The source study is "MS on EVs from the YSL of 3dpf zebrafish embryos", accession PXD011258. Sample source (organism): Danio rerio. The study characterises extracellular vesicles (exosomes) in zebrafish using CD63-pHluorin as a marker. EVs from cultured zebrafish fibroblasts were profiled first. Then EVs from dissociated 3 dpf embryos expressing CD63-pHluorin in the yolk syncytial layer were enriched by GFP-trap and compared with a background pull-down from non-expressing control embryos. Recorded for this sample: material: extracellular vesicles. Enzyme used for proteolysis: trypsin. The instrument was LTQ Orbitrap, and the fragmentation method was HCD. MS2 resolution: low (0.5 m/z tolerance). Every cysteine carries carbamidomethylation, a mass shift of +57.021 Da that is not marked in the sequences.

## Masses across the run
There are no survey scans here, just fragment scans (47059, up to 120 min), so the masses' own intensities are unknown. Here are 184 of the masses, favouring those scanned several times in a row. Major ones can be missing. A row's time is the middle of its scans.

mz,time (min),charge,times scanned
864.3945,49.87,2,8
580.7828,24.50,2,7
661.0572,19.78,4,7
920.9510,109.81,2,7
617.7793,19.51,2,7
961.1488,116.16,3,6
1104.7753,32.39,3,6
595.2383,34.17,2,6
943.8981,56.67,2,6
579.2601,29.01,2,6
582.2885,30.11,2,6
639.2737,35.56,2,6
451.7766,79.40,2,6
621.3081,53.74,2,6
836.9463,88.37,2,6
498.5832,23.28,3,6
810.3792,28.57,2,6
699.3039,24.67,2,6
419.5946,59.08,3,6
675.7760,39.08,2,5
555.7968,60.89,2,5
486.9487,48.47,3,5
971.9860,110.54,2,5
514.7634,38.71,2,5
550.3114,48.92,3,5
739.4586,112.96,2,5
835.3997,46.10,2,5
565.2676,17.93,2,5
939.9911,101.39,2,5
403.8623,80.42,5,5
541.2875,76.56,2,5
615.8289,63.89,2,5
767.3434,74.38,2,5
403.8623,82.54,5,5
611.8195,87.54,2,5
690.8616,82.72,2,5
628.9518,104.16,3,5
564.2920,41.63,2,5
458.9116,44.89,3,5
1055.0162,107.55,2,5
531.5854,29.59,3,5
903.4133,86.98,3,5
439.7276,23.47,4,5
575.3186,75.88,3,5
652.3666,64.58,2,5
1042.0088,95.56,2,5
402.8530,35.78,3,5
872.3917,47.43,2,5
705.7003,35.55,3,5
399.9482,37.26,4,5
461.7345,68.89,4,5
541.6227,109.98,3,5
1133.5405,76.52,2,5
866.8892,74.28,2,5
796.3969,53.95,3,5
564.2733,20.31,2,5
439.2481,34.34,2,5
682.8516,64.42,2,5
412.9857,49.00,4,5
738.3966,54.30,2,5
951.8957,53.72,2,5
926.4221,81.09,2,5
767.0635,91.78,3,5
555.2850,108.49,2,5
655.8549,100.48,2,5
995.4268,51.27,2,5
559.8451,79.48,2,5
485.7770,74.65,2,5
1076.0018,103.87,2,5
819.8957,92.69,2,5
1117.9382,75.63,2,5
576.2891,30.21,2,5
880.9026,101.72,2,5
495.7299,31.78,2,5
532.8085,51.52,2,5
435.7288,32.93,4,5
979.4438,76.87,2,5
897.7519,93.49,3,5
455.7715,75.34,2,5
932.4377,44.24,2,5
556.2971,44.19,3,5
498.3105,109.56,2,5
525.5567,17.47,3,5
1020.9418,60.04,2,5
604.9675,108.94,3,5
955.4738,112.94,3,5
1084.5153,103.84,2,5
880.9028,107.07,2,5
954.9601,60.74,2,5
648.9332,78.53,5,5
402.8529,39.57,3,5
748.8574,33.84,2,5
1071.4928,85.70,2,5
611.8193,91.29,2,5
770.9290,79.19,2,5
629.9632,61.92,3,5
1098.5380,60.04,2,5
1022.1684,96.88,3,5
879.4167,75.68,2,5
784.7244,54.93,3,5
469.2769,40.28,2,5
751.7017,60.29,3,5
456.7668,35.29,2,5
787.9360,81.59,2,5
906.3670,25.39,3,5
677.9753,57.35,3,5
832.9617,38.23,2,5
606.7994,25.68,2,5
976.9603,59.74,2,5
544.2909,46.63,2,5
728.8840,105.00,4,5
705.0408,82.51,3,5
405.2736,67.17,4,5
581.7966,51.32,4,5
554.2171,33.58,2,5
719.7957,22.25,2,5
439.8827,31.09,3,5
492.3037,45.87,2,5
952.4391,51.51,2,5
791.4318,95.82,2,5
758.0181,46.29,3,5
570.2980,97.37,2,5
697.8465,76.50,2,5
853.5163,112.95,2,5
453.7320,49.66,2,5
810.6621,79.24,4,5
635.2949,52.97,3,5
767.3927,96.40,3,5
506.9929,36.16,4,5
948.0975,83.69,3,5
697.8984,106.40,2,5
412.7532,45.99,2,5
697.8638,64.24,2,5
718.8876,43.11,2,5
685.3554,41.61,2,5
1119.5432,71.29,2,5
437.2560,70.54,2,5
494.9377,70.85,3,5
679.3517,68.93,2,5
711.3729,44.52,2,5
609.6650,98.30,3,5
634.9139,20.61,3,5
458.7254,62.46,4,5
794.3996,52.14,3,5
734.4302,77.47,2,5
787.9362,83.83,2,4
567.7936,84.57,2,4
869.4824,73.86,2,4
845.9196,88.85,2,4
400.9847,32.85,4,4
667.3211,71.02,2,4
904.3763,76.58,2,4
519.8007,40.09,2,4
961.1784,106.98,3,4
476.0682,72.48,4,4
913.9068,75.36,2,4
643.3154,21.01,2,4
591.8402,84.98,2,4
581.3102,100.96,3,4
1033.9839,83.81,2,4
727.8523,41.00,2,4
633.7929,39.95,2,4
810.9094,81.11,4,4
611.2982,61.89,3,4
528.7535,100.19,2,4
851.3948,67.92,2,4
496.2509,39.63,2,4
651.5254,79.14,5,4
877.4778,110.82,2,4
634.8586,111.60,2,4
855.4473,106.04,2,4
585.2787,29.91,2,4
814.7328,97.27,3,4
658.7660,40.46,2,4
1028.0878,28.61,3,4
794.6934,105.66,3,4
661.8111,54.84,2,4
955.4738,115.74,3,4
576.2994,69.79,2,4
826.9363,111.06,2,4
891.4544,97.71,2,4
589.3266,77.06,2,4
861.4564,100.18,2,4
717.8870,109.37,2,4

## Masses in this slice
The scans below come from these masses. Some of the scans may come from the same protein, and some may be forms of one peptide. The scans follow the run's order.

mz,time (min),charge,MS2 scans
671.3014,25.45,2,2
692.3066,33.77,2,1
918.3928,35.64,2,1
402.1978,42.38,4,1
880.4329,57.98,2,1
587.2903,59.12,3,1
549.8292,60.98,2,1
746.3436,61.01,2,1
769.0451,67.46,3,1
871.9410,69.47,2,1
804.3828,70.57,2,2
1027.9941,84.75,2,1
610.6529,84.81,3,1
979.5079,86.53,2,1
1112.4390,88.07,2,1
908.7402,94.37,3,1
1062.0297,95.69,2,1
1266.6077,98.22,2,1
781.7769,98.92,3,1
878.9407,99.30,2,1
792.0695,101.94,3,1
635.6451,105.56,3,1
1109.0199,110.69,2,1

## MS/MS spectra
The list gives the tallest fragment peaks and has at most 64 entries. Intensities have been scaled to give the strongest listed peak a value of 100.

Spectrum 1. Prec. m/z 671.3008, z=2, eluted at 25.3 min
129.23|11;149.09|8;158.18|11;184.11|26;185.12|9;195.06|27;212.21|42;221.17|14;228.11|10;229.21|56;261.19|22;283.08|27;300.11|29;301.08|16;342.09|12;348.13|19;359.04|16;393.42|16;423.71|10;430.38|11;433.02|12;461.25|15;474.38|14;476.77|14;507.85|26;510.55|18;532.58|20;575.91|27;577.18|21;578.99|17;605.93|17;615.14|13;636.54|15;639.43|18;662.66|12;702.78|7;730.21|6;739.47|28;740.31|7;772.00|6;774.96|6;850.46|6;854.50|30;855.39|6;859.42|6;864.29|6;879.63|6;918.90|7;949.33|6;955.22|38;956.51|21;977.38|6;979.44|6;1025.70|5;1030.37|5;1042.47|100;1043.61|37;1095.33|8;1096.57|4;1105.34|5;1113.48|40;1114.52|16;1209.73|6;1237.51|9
Possible sequences:
  NNASTDYDLSNK	0.99
From: Large ribosomal subunit protein uL3 (rpl3, Q6Q418)
Peak identities: 129.23 (y1-H2O) | 212.21 (b2-NH3) | 229.21 (b2) | 261.19 (y2) | 283.08 (b3-NH3) | 300.11 (b3) | 348.13 (y3) | 359.04 (a4) | 461.25 (y4) | 739.47 (y6) | 740.31 (y6 13C) | 854.50 (y7) | 855.39 (y7 13C) | 864.29 (b8-NH3) | 955.22 (y8) | 977.38 (b9-NH3) | 1042.47 (y9) | 1043.61 (y9 13C) | 1095.33 (y10-H2O) | 1113.48 (y10) | 1114.52 (y10 13C) | 1209.73 (y11-H2O)

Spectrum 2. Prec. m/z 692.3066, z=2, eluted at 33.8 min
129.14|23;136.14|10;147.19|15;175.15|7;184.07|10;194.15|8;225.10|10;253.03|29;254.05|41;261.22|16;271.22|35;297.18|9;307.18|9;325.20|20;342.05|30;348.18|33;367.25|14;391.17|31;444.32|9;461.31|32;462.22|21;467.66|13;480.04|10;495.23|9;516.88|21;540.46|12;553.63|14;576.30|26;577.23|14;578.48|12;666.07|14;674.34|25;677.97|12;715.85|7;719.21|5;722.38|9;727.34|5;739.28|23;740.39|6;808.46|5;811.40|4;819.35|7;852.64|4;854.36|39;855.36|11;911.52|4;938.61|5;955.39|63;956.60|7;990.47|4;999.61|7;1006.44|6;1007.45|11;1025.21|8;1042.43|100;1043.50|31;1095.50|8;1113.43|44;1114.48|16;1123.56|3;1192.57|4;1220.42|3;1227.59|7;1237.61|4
Compared with scan 1, this peptide measures about 42.01 Da heavier. The peaks in common include scan 1's y2, y3, y4, y6, y7, y8, y9 and y10. Moved by the same mass: that scan's b2 to 271.22, b3 to 342.05.
Possible sequences:
  [Acetyl]-NNASTDYDLSNK	0.75
From: Large ribosomal subunit protein uL3 (rpl3, Q6Q418), if the peptide is right
Peak identities: 129.14 (a1 or y1-H2O) | 136.14 (imm(Y)) | 147.19 (y1) | 253.03 (b2-H2O) | 254.05 (b2-NH3) | 261.22 (y2) | 271.22 (b2) | 325.20 (b3-NH3) | 342.05 (b3) | 348.18 (y3) | 444.32 (y4-NH3) | 461.31 (y4) | 576.30 (y5) | 722.38 (y6-NH3) | 739.28 (y6) | 740.39 (y6 13C) | 808.46 (b7) | 854.36 (y7) | 855.36 (y7 13C) | 955.39 (y8) | 1042.43 (y9) | 1043.50 (y9 13C) | 1113.43 (y10) | 1114.48 (y10 13C) | 1123.56 (b10) | 1220.42 (b11-NH3) | 1227.59 (y11) | 1237.61 (b11)

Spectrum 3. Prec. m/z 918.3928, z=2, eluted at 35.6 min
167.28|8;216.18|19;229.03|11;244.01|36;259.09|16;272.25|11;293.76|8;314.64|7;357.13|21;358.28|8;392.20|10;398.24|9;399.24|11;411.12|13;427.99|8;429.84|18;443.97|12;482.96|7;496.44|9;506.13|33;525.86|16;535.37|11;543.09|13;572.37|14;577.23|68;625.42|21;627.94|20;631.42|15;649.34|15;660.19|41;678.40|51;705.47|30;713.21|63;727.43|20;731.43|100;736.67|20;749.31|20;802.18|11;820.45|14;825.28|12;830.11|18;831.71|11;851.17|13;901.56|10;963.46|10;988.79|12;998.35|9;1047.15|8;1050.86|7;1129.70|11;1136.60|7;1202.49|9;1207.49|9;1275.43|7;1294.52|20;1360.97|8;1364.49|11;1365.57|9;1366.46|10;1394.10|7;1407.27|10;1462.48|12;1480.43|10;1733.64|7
Possible sequences:
  NELDASDQDTEDENIK	0.90
From: FRAS1-related extracellular matrix protein 3 precursor (frem3, B6IDE8)
Peak identities: 216.18 (a2) | 244.01 (b2) | 357.13 (b3) | 543.09 (b5) | 731.43 (y13-H2O++) | 963.46 (y8) | 1275.43 (y11-H2O) | 1364.49 (y12) | 1365.57 (y12 13C) | 1462.48 (b13)

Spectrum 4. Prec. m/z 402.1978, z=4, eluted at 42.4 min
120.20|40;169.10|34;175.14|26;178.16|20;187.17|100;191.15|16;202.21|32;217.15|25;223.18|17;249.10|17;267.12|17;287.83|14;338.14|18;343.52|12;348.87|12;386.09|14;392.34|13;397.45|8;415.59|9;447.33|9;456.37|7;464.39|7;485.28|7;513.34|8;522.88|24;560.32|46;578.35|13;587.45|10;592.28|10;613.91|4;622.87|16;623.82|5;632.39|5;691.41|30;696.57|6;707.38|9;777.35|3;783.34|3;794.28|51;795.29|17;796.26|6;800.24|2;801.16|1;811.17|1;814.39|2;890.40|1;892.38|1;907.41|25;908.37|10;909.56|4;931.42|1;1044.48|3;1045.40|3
Possible sequences:
  TIFAEHISDECKR	0.99
From: Large ribosomal subunit protein uL3 (rpl3, Q6Q418)
Peak identities: 120.20 (imm(F)) | 175.14 (y1) | 187.17 (a2) | 217.15 (b4++) | 348.87 (y8+++) | 415.59 (y10+++) | 522.88 (y8++) | 578.35 (y9-H2O++) | 587.45 (y9++) | 592.28 (y4) | 613.91 (y10-H2O++) | 622.87 (y10++) | 696.57 (y11++) | 707.38 (y5) | 777.35 (y6-NH3) | 794.28 (y6) | 795.29 (y6 13C) | 907.41 (y7) | 908.37 (y7 13C) | 1044.48 (y8)

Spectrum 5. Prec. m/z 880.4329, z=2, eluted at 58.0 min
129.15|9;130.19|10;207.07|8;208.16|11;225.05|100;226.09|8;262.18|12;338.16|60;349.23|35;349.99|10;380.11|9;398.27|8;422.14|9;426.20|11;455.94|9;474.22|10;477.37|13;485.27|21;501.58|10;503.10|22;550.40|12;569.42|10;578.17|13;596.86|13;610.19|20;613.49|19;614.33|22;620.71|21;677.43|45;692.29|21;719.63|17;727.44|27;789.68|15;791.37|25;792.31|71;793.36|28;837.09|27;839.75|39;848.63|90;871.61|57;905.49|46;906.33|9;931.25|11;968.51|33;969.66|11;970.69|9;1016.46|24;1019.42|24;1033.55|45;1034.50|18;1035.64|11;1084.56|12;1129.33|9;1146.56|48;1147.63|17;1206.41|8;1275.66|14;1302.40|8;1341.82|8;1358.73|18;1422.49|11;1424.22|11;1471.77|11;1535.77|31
Possible sequences:
  SHLM[Oxidation]EIQLN[Deamidated]GGTISDK	0.98
From: Large ribosomal subunit protein uL3 (rpl3, Q6Q418)
Peak identities: 129.15 (y1-H2O) | 130.19 (y1-NH3) | 207.07 (b2-H2O) | 225.05 (b2) | 262.18 (y2) | 338.16 (b3) | 349.23 (y3) | 485.27 (b4) | 614.33 (b5) | 677.43 (y7) | 727.44 (b6) | 792.31 (y8) | 793.36 (y8 13C) | 837.09 (y15++) | 871.61 (precursor-H2O++) | 905.49 (y9) | 906.33 (y9 13C) | 968.51 (b8) | 969.66 (b8 13C) | 1033.55 (y10) | 1034.50 (y10 13C) | 1146.56 (y11) | 1147.63 (y11 13C) | 1275.66 (y12) | 1535.77 (y14)

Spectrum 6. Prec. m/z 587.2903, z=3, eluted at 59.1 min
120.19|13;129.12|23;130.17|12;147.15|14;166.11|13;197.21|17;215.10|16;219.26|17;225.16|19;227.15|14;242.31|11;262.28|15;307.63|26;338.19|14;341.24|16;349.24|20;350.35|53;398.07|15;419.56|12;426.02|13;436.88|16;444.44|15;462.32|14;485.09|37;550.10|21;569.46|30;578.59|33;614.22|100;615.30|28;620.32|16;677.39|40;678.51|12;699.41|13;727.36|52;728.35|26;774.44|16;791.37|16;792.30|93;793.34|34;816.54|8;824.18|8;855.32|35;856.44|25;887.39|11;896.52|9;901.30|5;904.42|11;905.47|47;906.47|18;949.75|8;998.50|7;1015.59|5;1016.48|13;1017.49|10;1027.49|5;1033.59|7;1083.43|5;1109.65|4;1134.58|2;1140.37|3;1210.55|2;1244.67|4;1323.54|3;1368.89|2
The same neutral mass as scan 5, at another charge. Shared peaks include that scan's b5, b6, y2, y3, y7, y8, y9 and y10.
Possible sequences:
  SHLM[Oxidation]EIQLN[Deamidated]GGTISDK	0.98
From: Large ribosomal subunit protein uL3 (rpl3, Q6Q418)
Peak identities: 129.12 (y1-H2O) | 147.15 (y1) | 197.21 (a2) | 225.16 (b2) | 262.28 (y2) | 307.63 (b5++) | 338.19 (b3) | 349.24 (y3) | 444.44 (y9-H2O++ or y4-H2O) | 462.32 (y4) | 485.09 (b8++ or b4) | 614.22 (b5) | 615.30 (b5 13C) | 620.32 (y6) | 677.39 (y7) | 678.51 (y7 13C) | 699.41 (a6) | 727.36 (b6) | 728.35 (b6 13C) | 792.30 (y8) | 793.34 (y8 13C) | 855.32 (b7) | 856.44 (b7 13C) | 905.47 (y9) | 906.47 (y9 13C) | 1015.59 (y10-H2O) | 1016.48 (y10-NH3) | 1017.49 (y10-NH3 13C) | 1033.59 (y10) | 1083.43 (b9) | 1140.37 (b10)

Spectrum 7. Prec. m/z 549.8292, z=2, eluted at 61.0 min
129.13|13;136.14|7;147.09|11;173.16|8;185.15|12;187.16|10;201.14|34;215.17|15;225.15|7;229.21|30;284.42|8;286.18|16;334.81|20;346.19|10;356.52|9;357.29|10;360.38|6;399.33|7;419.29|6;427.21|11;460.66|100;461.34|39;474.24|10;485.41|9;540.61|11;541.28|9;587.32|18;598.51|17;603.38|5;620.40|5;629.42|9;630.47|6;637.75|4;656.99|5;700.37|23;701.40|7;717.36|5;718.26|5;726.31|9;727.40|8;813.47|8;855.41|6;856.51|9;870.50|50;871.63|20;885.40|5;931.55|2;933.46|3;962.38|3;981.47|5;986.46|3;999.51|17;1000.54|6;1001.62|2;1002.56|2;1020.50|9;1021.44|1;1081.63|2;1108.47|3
Possible sequences:
  VEGLLLQAQK	0.99
From: Poly [ADP-ribose] polymerase (parp4, A0A8M6Z886)
Peak identities: 129.13 (y1-H2O) | 147.09 (y1) | 201.14 (a2) | 229.21 (b2) | 286.18 (b3) | 346.19 (y3) | 399.33 (b4) | 474.24 (y4) | 540.61 (precursor-H2O++) | 587.32 (y5) | 700.37 (y6) | 701.40 (y6 13C) | 813.47 (y7) | 870.50 (y8) | 871.63 (y8 13C) | 981.47 (y9-H2O) | 999.51 (y9) | 1000.54 (y9 13C)

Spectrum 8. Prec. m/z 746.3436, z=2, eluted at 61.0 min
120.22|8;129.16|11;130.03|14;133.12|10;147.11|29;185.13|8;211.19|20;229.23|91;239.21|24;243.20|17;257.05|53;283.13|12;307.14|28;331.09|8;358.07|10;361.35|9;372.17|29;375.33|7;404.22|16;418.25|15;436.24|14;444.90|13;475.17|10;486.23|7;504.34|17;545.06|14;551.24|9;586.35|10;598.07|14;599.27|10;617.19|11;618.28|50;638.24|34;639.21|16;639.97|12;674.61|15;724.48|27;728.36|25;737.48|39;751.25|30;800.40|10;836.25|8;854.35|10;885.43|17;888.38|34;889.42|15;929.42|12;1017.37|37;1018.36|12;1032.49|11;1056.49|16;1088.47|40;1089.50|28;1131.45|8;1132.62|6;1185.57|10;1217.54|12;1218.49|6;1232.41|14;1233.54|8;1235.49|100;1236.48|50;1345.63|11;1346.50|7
Possible sequences:
  [Acetyl]-TIFAEHISDECK	0.75
From: Large ribosomal subunit protein uL3 (rpl3, Q6Q418), if the peptide is right
Peak identities: 120.22 (imm(F)) | 129.16 (y1-H2O) | 130.03 (y1-NH3) | 147.11 (y1) | 229.23 (a2) | 239.21 (b2-H2O) | 257.05 (b2) | 307.14 (y2) | 404.22 (b3) | 418.25 (y3-H2O) | 436.24 (y3) | 444.90 (y7++) | 475.17 (b4) | 551.24 (y4) | 586.35 (b5-H2O) | 618.28 (y10++) | 638.24 (y5) | 639.21 (y5 13C) | 737.48 (precursor-H2O++) | 751.25 (y6) | 854.35 (b7) | 888.38 (y7) | 889.42 (y7 13C) | 1017.37 (y8) | 1018.36 (y8 13C) | 1056.49 (b9) | 1088.47 (y9) | 1089.50 (y9 13C) | 1185.57 (b10) | 1217.54 (y10-H2O) | 1235.49 (y10) | 1236.48 (y10 13C) | 1345.63 (b11) | 1346.50 (b11 13C)

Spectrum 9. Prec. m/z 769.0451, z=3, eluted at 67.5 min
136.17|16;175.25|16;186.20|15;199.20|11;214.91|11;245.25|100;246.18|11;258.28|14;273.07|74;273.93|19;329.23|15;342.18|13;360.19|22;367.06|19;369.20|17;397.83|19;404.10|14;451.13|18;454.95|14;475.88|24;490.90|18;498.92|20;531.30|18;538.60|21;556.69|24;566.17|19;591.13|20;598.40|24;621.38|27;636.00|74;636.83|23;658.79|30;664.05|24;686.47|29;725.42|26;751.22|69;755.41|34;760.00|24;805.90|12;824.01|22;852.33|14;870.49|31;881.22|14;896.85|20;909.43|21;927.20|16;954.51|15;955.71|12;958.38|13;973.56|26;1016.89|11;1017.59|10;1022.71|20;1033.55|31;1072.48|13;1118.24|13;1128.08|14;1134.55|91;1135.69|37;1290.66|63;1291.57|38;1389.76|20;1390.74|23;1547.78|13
Possible sequences: unknown

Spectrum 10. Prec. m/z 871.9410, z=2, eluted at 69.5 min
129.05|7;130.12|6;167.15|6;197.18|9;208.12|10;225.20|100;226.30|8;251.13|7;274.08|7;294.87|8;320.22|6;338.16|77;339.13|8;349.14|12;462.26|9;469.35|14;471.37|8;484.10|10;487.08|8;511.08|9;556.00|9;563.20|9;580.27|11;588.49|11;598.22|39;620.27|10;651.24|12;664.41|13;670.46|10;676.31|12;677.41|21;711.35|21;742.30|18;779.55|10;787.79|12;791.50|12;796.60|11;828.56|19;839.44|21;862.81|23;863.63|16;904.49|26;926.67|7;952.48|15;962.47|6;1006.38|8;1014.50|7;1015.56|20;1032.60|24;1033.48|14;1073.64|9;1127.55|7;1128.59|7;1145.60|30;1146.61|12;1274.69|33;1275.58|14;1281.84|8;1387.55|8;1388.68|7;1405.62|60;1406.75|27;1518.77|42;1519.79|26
Relative to scan 6, the neutral mass is about 16.98 Da lighter. Recurring here: that scan's b2, b3, y3, y4, y6 and y7.
Possible sequences:
  SHLMEIQLNGGTISDK	0.99
From: Large ribosomal subunit protein uL3 (rpl3, Q6Q418)
Peak identities: 129.05 (y1-H2O) | 197.18 (a2) | 208.12 (b2-NH3) | 225.20 (b2) | 320.22 (b3-H2O) | 338.16 (b3) | 349.14 (y3) | 462.26 (y4) | 469.35 (b4) | 563.20 (y5) | 580.27 (b5-H2O) | 598.22 (b5) | 620.27 (y6) | 677.41 (y7) | 711.35 (b6) | 791.50 (y8) | 828.56 (y15++) | 839.44 (b7) | 862.81 (precursor-H2O++) | 904.49 (y9) | 952.48 (b8) | 1014.50 (y10-H2O) | 1015.56 (y10-NH3) | 1032.60 (y10) | 1033.48 (y10 13C) | 1127.55 (y11-H2O) | 1128.59 (y11-NH3) | 1145.60 (y11) | 1146.61 (y11 13C) | 1274.69 (y12) | 1275.58 (y12 13C) | 1387.55 (y13-H2O) | 1405.62 (y13) | 1406.75 (y13 13C) | 1518.77 (y14) | 1519.79 (y14 13C)

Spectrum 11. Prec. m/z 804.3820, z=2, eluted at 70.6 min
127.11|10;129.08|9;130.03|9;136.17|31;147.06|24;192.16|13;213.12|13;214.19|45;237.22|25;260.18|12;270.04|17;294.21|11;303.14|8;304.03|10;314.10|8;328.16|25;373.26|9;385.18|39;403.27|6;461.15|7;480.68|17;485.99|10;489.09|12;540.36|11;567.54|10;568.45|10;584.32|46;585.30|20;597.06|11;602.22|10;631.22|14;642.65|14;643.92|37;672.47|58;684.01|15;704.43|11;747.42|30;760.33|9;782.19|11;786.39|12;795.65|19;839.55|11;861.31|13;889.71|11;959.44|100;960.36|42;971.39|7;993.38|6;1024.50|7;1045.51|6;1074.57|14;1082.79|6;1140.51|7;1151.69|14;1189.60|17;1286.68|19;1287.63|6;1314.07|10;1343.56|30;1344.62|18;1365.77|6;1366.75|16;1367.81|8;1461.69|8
Possible sequences:
  YTGPDDPDYPNLIK	0.99
From: FRAS1-related extracellular matrix protein 3 precursor (frem3, B6IDE8)
Peak identities: 129.08 (y1-H2O) | 147.06 (y1) | 237.22 (a2) | 260.18 (y2) | 294.21 (a3) | 304.03 (b3-H2O) | 373.26 (y3) | 584.32 (y5) | 585.30 (y5 13C) | 631.22 (b6-H2O) | 643.92 (y11++) | 672.47 (y12++) | 747.42 (y6) | 795.65 (precursor-H2O++) | 861.31 (b8) | 959.44 (y8) | 960.36 (y8 13C) | 1024.50 (b9) | 1074.57 (y9) | 1189.60 (y10) | 1286.68 (y11) | 1287.63 (y11 13C) | 1343.56 (y12) | 1344.62 (y12 13C) | 1461.69 (b13)

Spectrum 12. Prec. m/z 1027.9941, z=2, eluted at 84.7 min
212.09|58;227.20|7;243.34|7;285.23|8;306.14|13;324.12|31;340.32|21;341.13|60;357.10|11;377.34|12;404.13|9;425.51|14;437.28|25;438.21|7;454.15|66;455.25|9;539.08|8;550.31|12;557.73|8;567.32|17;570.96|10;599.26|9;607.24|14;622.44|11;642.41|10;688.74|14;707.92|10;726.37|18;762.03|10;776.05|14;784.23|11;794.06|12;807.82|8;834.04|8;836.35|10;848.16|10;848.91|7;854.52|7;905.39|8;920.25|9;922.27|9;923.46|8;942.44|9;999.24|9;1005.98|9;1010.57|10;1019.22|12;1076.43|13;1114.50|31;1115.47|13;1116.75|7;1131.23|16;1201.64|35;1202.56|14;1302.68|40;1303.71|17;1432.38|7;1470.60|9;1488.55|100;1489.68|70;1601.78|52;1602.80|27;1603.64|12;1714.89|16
Possible sequences:
  NPEIIGETSPYQYSVAMR	0.99
From: FRAS1-related extracellular matrix protein 3 precursor (frem3, B6IDE8)
Peak identities: 212.09 (b2) | 306.14 (y2) | 324.12 (b3-NH3) | 341.13 (b3) | 377.34 (y3) | 437.28 (b4-NH3) | 438.21 (b4-NH3 13C) | 454.15 (b4) | 455.25 (b4 13C) | 550.31 (b5-NH3) | 557.73 (y9++) | 567.32 (b5) | 607.24 (b6-NH3) | 726.37 (y6) | 836.35 (b8-H2O or y7-H2O) | 1019.22 (precursor-H2O++) | 1114.50 (y9) | 1115.47 (y9 13C) | 1201.64 (y10) | 1202.56 (y10 13C) | 1302.68 (y11) | 1303.71 (y11 13C) | 1470.60 (y13-H2O) | 1488.55 (y13) | 1489.68 (y13 13C) | 1601.78 (y14) | 1602.80 (y14 13C) | 1714.89 (y15)

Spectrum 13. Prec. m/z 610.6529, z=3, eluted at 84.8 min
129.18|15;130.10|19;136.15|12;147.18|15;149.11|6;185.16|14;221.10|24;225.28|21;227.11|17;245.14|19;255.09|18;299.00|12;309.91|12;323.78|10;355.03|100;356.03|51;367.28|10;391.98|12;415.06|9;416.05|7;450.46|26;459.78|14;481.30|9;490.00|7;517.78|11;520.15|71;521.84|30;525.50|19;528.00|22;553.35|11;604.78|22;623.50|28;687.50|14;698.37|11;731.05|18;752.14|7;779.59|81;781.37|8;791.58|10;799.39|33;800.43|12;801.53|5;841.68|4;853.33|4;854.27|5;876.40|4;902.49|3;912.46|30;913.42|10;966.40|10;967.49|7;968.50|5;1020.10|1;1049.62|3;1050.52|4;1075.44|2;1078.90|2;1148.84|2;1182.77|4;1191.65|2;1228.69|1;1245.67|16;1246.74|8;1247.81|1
Possible sequences: unassigned

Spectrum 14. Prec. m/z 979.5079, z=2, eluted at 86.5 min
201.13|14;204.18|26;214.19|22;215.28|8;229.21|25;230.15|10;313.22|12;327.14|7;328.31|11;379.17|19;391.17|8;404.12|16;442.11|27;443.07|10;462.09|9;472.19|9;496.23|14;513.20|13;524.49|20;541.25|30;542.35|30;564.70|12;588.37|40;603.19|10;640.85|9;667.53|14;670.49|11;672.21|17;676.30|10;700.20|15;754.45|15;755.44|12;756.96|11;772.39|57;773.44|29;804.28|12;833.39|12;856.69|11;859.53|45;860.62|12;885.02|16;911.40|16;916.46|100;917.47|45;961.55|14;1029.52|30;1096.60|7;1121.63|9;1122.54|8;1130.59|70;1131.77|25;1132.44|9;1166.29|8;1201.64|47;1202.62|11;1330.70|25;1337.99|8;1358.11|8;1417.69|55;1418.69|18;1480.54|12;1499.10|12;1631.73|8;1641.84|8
Possible sequences:
  DIVNVSEATLGSPSPSSLGK	0.99
From: Poly [ADP-ribose] polymerase (parp4, A0A8M6Z886)
Peak identities: 201.13 (a2) | 204.18 (y2) | 229.21 (b2) | 328.31 (b3) | 404.12 (y4) | 442.11 (b4) | 443.07 (b4 13C) | 513.20 (a5) | 541.25 (b5) | 588.37 (y6) | 754.45 (y8-H2O) | 772.39 (y8) | 773.44 (y8 13C) | 859.53 (y9) | 860.62 (y9 13C) | 911.40 (b9-H2O) | 916.46 (y10) | 917.47 (y10 13C) | 1029.52 (y11) | 1130.59 (y12) | 1131.77 (y12 13C) | 1201.64 (y13) | 1202.62 (y13 13C) | 1330.70 (y14) | 1417.69 (y15) | 1418.69 (y15 13C) | 1641.84 (b17)

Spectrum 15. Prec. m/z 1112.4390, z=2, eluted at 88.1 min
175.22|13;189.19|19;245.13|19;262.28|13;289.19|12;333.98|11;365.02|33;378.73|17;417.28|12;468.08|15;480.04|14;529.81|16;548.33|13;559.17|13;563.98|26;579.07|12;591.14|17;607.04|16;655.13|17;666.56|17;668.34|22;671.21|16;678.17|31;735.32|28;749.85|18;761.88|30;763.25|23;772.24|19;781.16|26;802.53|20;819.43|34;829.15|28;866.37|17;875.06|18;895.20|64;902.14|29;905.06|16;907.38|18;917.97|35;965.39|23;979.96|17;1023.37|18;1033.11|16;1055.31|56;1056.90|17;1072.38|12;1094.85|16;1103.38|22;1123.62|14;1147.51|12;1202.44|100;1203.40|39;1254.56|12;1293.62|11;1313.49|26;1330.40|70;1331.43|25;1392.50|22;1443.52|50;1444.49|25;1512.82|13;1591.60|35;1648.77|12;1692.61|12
Possible sequences:
  TSIDCGFLQFCCGNCDNR	0.99
From: Protein shisa-5 (shisa10.1, Q1LXB2)
Peak identities: 175.22 (y1) | 189.19 (b2) | 289.19 (y2) | 417.28 (b4) | 559.17 (b5-H2O) | 563.98 (y4) | 678.17 (y5) | 735.32 (y6) | 763.25 (b7-H2O) | 781.16 (b7) | 866.37 (a8) | 895.20 (y7) | 1055.31 (y8) | 1103.38 (precursor-H2O++) | 1202.44 (y9) | 1203.40 (y9 13C) | 1330.40 (y10) | 1331.43 (y10 13C) | 1443.52 (y11) | 1444.49 (y11 13C)

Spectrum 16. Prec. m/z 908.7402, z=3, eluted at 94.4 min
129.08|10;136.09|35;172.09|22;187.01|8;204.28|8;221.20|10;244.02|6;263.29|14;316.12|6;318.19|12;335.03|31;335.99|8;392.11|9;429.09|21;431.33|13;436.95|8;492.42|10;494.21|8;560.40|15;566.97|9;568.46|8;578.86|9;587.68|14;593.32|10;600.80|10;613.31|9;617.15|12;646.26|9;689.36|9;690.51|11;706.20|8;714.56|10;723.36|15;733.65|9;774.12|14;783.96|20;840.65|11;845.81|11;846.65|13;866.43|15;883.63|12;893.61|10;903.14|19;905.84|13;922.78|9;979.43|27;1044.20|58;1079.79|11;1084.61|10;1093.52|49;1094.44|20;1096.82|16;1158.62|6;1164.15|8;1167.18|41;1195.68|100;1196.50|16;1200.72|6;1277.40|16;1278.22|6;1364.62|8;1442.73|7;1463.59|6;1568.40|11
Possible sequences:
  NGYGFVEFEDTRDADDAVYELNGK	0.99
From: Serine and arginine rich splicing factor 6a isoform X1 (srsf6a, A0A8M2B8T5)
Peak identities: 129.08 (y1-H2O) | 136.09 (imm(Y)) | 172.09 (b2) | 204.28 (y2) | 318.19 (y3) | 335.03 (b3) | 392.11 (b4) | 431.33 (y4) | 560.40 (y5) | 723.36 (y6) | 733.65 (y13++) | 783.96 (y14++) | 893.61 (y8) | 903.14 (precursor-H2O+++) | 905.84 (y16++) | 979.43 (y17++) | 1044.20 (y18++) | 1084.61 (y19-H2O++) | 1093.52 (y19++) | 1167.18 (y20++) | 1195.68 (y21++) | 1277.40 (y22++)

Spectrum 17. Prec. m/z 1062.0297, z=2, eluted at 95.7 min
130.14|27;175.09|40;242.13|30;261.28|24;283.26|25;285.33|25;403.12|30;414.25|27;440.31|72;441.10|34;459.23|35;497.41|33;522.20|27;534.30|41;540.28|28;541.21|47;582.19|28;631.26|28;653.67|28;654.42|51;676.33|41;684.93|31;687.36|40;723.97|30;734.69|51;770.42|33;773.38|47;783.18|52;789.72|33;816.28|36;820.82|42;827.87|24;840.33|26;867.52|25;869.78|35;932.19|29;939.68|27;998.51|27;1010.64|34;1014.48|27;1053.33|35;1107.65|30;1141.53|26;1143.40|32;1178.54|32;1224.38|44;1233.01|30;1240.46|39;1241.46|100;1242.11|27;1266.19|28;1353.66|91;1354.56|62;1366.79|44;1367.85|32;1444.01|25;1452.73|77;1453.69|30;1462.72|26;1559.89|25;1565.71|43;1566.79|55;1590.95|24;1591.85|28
Possible sequences:
  QESNVLVLTESNFDETVAK	0.90
From: Thioredoxin domain-containing protein 5 (txndc5, F1R184)
Peak identities: 130.14 (y1-NH3) | 459.23 (b4) | 540.28 (b5-H2O) | 541.21 (b5-NH3) | 770.42 (b7) | 1010.64 (y9) | 1053.33 (precursor-H2O++) | 1240.46 (y11) | 1353.66 (y12) | 1354.56 (y12 13C) | 1452.73 (y13) | 1453.69 (y13 13C) | 1565.71 (y14)

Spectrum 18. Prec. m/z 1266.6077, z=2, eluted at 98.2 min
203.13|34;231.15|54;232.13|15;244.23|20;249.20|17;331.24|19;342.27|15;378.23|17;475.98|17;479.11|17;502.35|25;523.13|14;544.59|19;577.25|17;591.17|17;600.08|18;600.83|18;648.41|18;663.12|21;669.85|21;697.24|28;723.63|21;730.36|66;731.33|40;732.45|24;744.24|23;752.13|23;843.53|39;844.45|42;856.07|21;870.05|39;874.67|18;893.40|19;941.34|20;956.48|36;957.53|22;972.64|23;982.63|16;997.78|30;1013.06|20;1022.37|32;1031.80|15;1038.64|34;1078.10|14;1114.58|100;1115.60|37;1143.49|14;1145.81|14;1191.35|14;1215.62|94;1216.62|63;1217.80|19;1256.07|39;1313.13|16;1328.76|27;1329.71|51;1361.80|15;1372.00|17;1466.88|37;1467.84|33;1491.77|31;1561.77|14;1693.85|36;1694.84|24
Possible sequences: unidentified

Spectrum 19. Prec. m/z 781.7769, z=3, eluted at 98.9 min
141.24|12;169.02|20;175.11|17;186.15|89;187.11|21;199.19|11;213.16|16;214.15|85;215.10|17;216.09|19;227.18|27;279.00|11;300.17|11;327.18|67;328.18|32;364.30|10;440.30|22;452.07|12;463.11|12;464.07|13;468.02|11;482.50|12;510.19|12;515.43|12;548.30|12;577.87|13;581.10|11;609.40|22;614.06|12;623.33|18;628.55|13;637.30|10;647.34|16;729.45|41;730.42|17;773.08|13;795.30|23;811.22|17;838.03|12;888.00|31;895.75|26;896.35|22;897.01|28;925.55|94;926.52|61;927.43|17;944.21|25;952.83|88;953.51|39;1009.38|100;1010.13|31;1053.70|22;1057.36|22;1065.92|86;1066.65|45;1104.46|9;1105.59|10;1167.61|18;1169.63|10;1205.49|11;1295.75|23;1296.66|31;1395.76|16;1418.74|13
Possible sequences:
  NVLLLSDGHVQNQPVTLQLVR	0.99
From: Poly [ADP-ribose] polymerase (parp4, A0A8M6Z886)
Peak identities: 175.11 (y1) | 186.15 (a2) | 214.15 (b2) | 327.18 (b3) | 440.30 (b4) | 515.43 (y4) | 623.33 (b6-NH3) | 628.55 (y5) | 637.30 (b12-NH3++ or b12-H2O++) | 729.45 (y6) | 730.42 (y6 13C) | 896.35 (y16++) | 925.55 (y8) | 926.52 (y8 13C) | 952.83 (y17++) | 1009.38 (y18++) | 1053.70 (y9) | 1065.92 (y19++) | 1167.61 (y10) | 1295.75 (y11) | 1418.74 (b13)

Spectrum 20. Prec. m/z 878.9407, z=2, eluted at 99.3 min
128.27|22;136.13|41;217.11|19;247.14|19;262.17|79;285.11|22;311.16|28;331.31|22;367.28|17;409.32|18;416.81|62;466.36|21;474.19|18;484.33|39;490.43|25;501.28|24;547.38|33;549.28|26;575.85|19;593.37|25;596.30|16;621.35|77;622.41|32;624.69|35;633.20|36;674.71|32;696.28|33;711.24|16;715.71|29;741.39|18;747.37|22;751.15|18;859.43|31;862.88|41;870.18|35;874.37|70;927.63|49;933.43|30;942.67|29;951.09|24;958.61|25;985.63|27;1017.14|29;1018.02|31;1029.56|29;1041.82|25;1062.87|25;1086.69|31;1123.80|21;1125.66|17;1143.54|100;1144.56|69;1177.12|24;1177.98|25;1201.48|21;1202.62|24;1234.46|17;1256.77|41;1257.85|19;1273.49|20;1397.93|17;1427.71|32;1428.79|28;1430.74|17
Possible sequences:
  TDIGNLGGGIYFSDSLK	0.99
From: Poly [ADP-ribose] polymerase (parp4, A0A8M6Z886)
Peak identities: 136.13 (imm(Y)) | 217.11 (b2) | 501.28 (b5) | 549.28 (y5) | 596.30 (b6-H2O) | 696.28 (y6) | 711.24 (b8-NH3) | 859.43 (y7) | 870.18 (precursor-H2O++) | 1029.56 (y9) | 1086.69 (y10) | 1125.66 (y11-H2O) | 1143.54 (y11) | 1144.56 (y11 13C) | 1256.77 (y12) | 1257.85 (y12 13C) | 1427.71 (y14) | 1428.79 (y14 13C)

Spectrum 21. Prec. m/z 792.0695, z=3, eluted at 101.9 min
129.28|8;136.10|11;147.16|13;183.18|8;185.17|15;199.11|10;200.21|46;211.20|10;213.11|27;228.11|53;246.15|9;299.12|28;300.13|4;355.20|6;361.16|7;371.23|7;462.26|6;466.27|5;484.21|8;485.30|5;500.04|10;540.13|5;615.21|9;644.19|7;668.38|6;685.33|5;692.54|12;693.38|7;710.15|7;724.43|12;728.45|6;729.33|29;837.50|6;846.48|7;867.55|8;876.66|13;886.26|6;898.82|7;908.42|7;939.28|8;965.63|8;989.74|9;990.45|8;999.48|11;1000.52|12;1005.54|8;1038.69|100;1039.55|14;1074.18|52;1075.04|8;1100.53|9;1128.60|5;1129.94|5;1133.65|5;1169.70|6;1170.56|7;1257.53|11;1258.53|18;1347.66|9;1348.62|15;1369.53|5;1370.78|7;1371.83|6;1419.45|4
Possible sequences:
  NLAPTWDDLSQKEFPGLTDVK	0.99
From: Thioredoxin domain-containing protein 5 (txndc5, F1R184)
Peak identities: 147.16 (y1) | 200.21 (a2) | 211.20 (b2-NH3) | 228.11 (b2) | 246.15 (y2) | 299.12 (b3) | 361.16 (y3) | 462.26 (y4) | 615.21 (y6-NH3) | 685.33 (b12++) | 729.33 (y7) | 837.50 (y15-H2O++) | 846.48 (y15++) | 876.66 (y8) | 939.28 (y16++) | 989.74 (y17++) | 1005.54 (y9) | 1038.69 (y18++) | 1074.18 (y19++) | 1133.65 (y10) | 1348.62 (y12) | 1369.53 (b12)

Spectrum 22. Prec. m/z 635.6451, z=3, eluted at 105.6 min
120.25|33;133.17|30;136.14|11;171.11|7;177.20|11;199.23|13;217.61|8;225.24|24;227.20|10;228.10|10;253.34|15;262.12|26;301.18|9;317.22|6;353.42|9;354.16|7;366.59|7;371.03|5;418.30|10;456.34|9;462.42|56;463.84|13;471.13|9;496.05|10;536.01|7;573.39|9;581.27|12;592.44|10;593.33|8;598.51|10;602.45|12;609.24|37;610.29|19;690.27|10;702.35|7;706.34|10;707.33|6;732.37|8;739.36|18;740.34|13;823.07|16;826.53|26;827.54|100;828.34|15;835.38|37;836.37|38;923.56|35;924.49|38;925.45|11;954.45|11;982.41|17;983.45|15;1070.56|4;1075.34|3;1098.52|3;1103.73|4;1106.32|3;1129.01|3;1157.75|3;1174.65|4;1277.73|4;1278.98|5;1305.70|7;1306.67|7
Possible sequences:
  GADHDLPEFPSFFQVAK	0.99
From: Poly [ADP-ribose] polymerase (parp4, A0A8M6Z886)
Peak identities: 120.25 (imm(F)) | 317.22 (y3) | 418.30 (b8++) | 462.42 (y8++) | 496.05 (b5) | 536.01 (y9++) | 581.27 (a6) | 592.44 (y5) | 609.24 (b6) | 610.29 (b6 13C) | 706.34 (b7) | 739.36 (y6) | 826.53 (y7) | 835.38 (b8) | 923.56 (y8) | 924.49 (y16++) | 982.41 (b9) | 1070.56 (y9)

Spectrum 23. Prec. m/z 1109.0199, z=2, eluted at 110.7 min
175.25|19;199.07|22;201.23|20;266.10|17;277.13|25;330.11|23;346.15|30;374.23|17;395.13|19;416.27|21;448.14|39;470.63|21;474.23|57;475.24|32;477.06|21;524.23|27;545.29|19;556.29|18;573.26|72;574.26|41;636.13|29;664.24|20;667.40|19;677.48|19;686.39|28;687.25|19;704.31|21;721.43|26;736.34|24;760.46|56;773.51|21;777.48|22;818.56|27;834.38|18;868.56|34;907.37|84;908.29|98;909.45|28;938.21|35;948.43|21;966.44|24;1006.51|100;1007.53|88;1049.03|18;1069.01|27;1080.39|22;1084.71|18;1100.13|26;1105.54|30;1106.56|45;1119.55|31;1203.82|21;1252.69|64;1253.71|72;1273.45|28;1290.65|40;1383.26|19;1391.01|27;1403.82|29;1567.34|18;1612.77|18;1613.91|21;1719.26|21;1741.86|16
Possible sequences:
  LSEFEDDEFVVFNTEQIR	0.99
From: Poly [ADP-ribose] polymerase (parp4, A0A8M6Z886)
Peak identities: 175.25 (y1) | 201.23 (b2) | 330.11 (b3) | 416.27 (y3) | 477.06 (b4) | 545.29 (y4) | 721.43 (b6) | 760.46 (y6) | 907.37 (y7) | 1006.51 (y8) | 1100.13 (precursor-H2O++) | 1105.54 (y9) | 1252.69 (y10)

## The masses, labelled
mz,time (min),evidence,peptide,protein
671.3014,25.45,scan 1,NNASTDYDLSNK,rpl3
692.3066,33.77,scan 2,[Acetyl]-NNASTDYDLSNK (uncertain),"rpl3, if the peptide is right"
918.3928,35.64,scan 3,NELDASDQDTEDENIK,frem3
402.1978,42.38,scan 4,TIFAEHISDECKR,rpl3
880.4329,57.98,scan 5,SHLM[Oxidation]EIQLN[Deamidated]GGTISDK,rpl3
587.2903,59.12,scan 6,SHLM[Oxidation]EIQLN[Deamidated]GGTISDK,rpl3
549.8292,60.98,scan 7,VEGLLLQAQK,parp4
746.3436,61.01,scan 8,[Acetyl]-TIFAEHISDECK (uncertain),"rpl3, if the peptide is right"
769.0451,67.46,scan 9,unknown,-
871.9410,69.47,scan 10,SHLMEIQLNGGTISDK,rpl3
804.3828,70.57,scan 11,YTGPDDPDYPNLIK,frem3
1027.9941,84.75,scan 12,NPEIIGETSPYQYSVAMR,frem3
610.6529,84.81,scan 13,unknown,-
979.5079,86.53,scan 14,DIVNVSEATLGSPSPSSLGK,parp4
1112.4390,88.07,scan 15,TSIDCGFLQFCCGNCDNR,shisa10.1
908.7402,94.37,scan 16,NGYGFVEFEDTRDADDAVYELNGK,srsf6a
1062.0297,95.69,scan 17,QESNVLVLTESNFDETVAK,txndc5
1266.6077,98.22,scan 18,unknown,-
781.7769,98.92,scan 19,NVLLLSDGHVQNQPVTLQLVR,parp4
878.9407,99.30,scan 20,TDIGNLGGGIYFSDSLK,parp4
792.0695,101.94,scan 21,NLAPTWDDLSQKEFPGLTDVK,txndc5
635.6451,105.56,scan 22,GADHDLPEFPSFFQVAK,parp4
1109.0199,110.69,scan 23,LSEFEDDEFVVFNTEQIR,parp4

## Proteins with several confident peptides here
- Scans 1, 4, 5, 6 and 10: 3 peptides of Large ribosomal subunit protein uL3 (rpl3, Q6Q418). These scans cover residues 104-116, 178-193 and 301-312 of its 403 residues. Scans 2 and 8 may belong here too.
- Scans 3, 11 and 12: 3 peptides of FRAS1-related extracellular matrix protein 3 precursor (frem3, B6IDE8). These scans cover residues 801-816, 2480-2493 and 2554-2571 of its 3127 residues.
- Scans 7, 14, 19, 20, 22 and 23: 6 peptides of Poly [ADP-ribose] polymerase (parp4, A0A8M6Z886). These scans cover residues 150-166, 308-317, 361-380, 469-485, 542-559 and 976-996 of its 1795 residues.
- Scans 17 and 21: 2 peptides of Thioredoxin domain-containing protein 5 (txndc5, F1R184). These scans cover residues 291-309 and 326-346 of its 403 residues.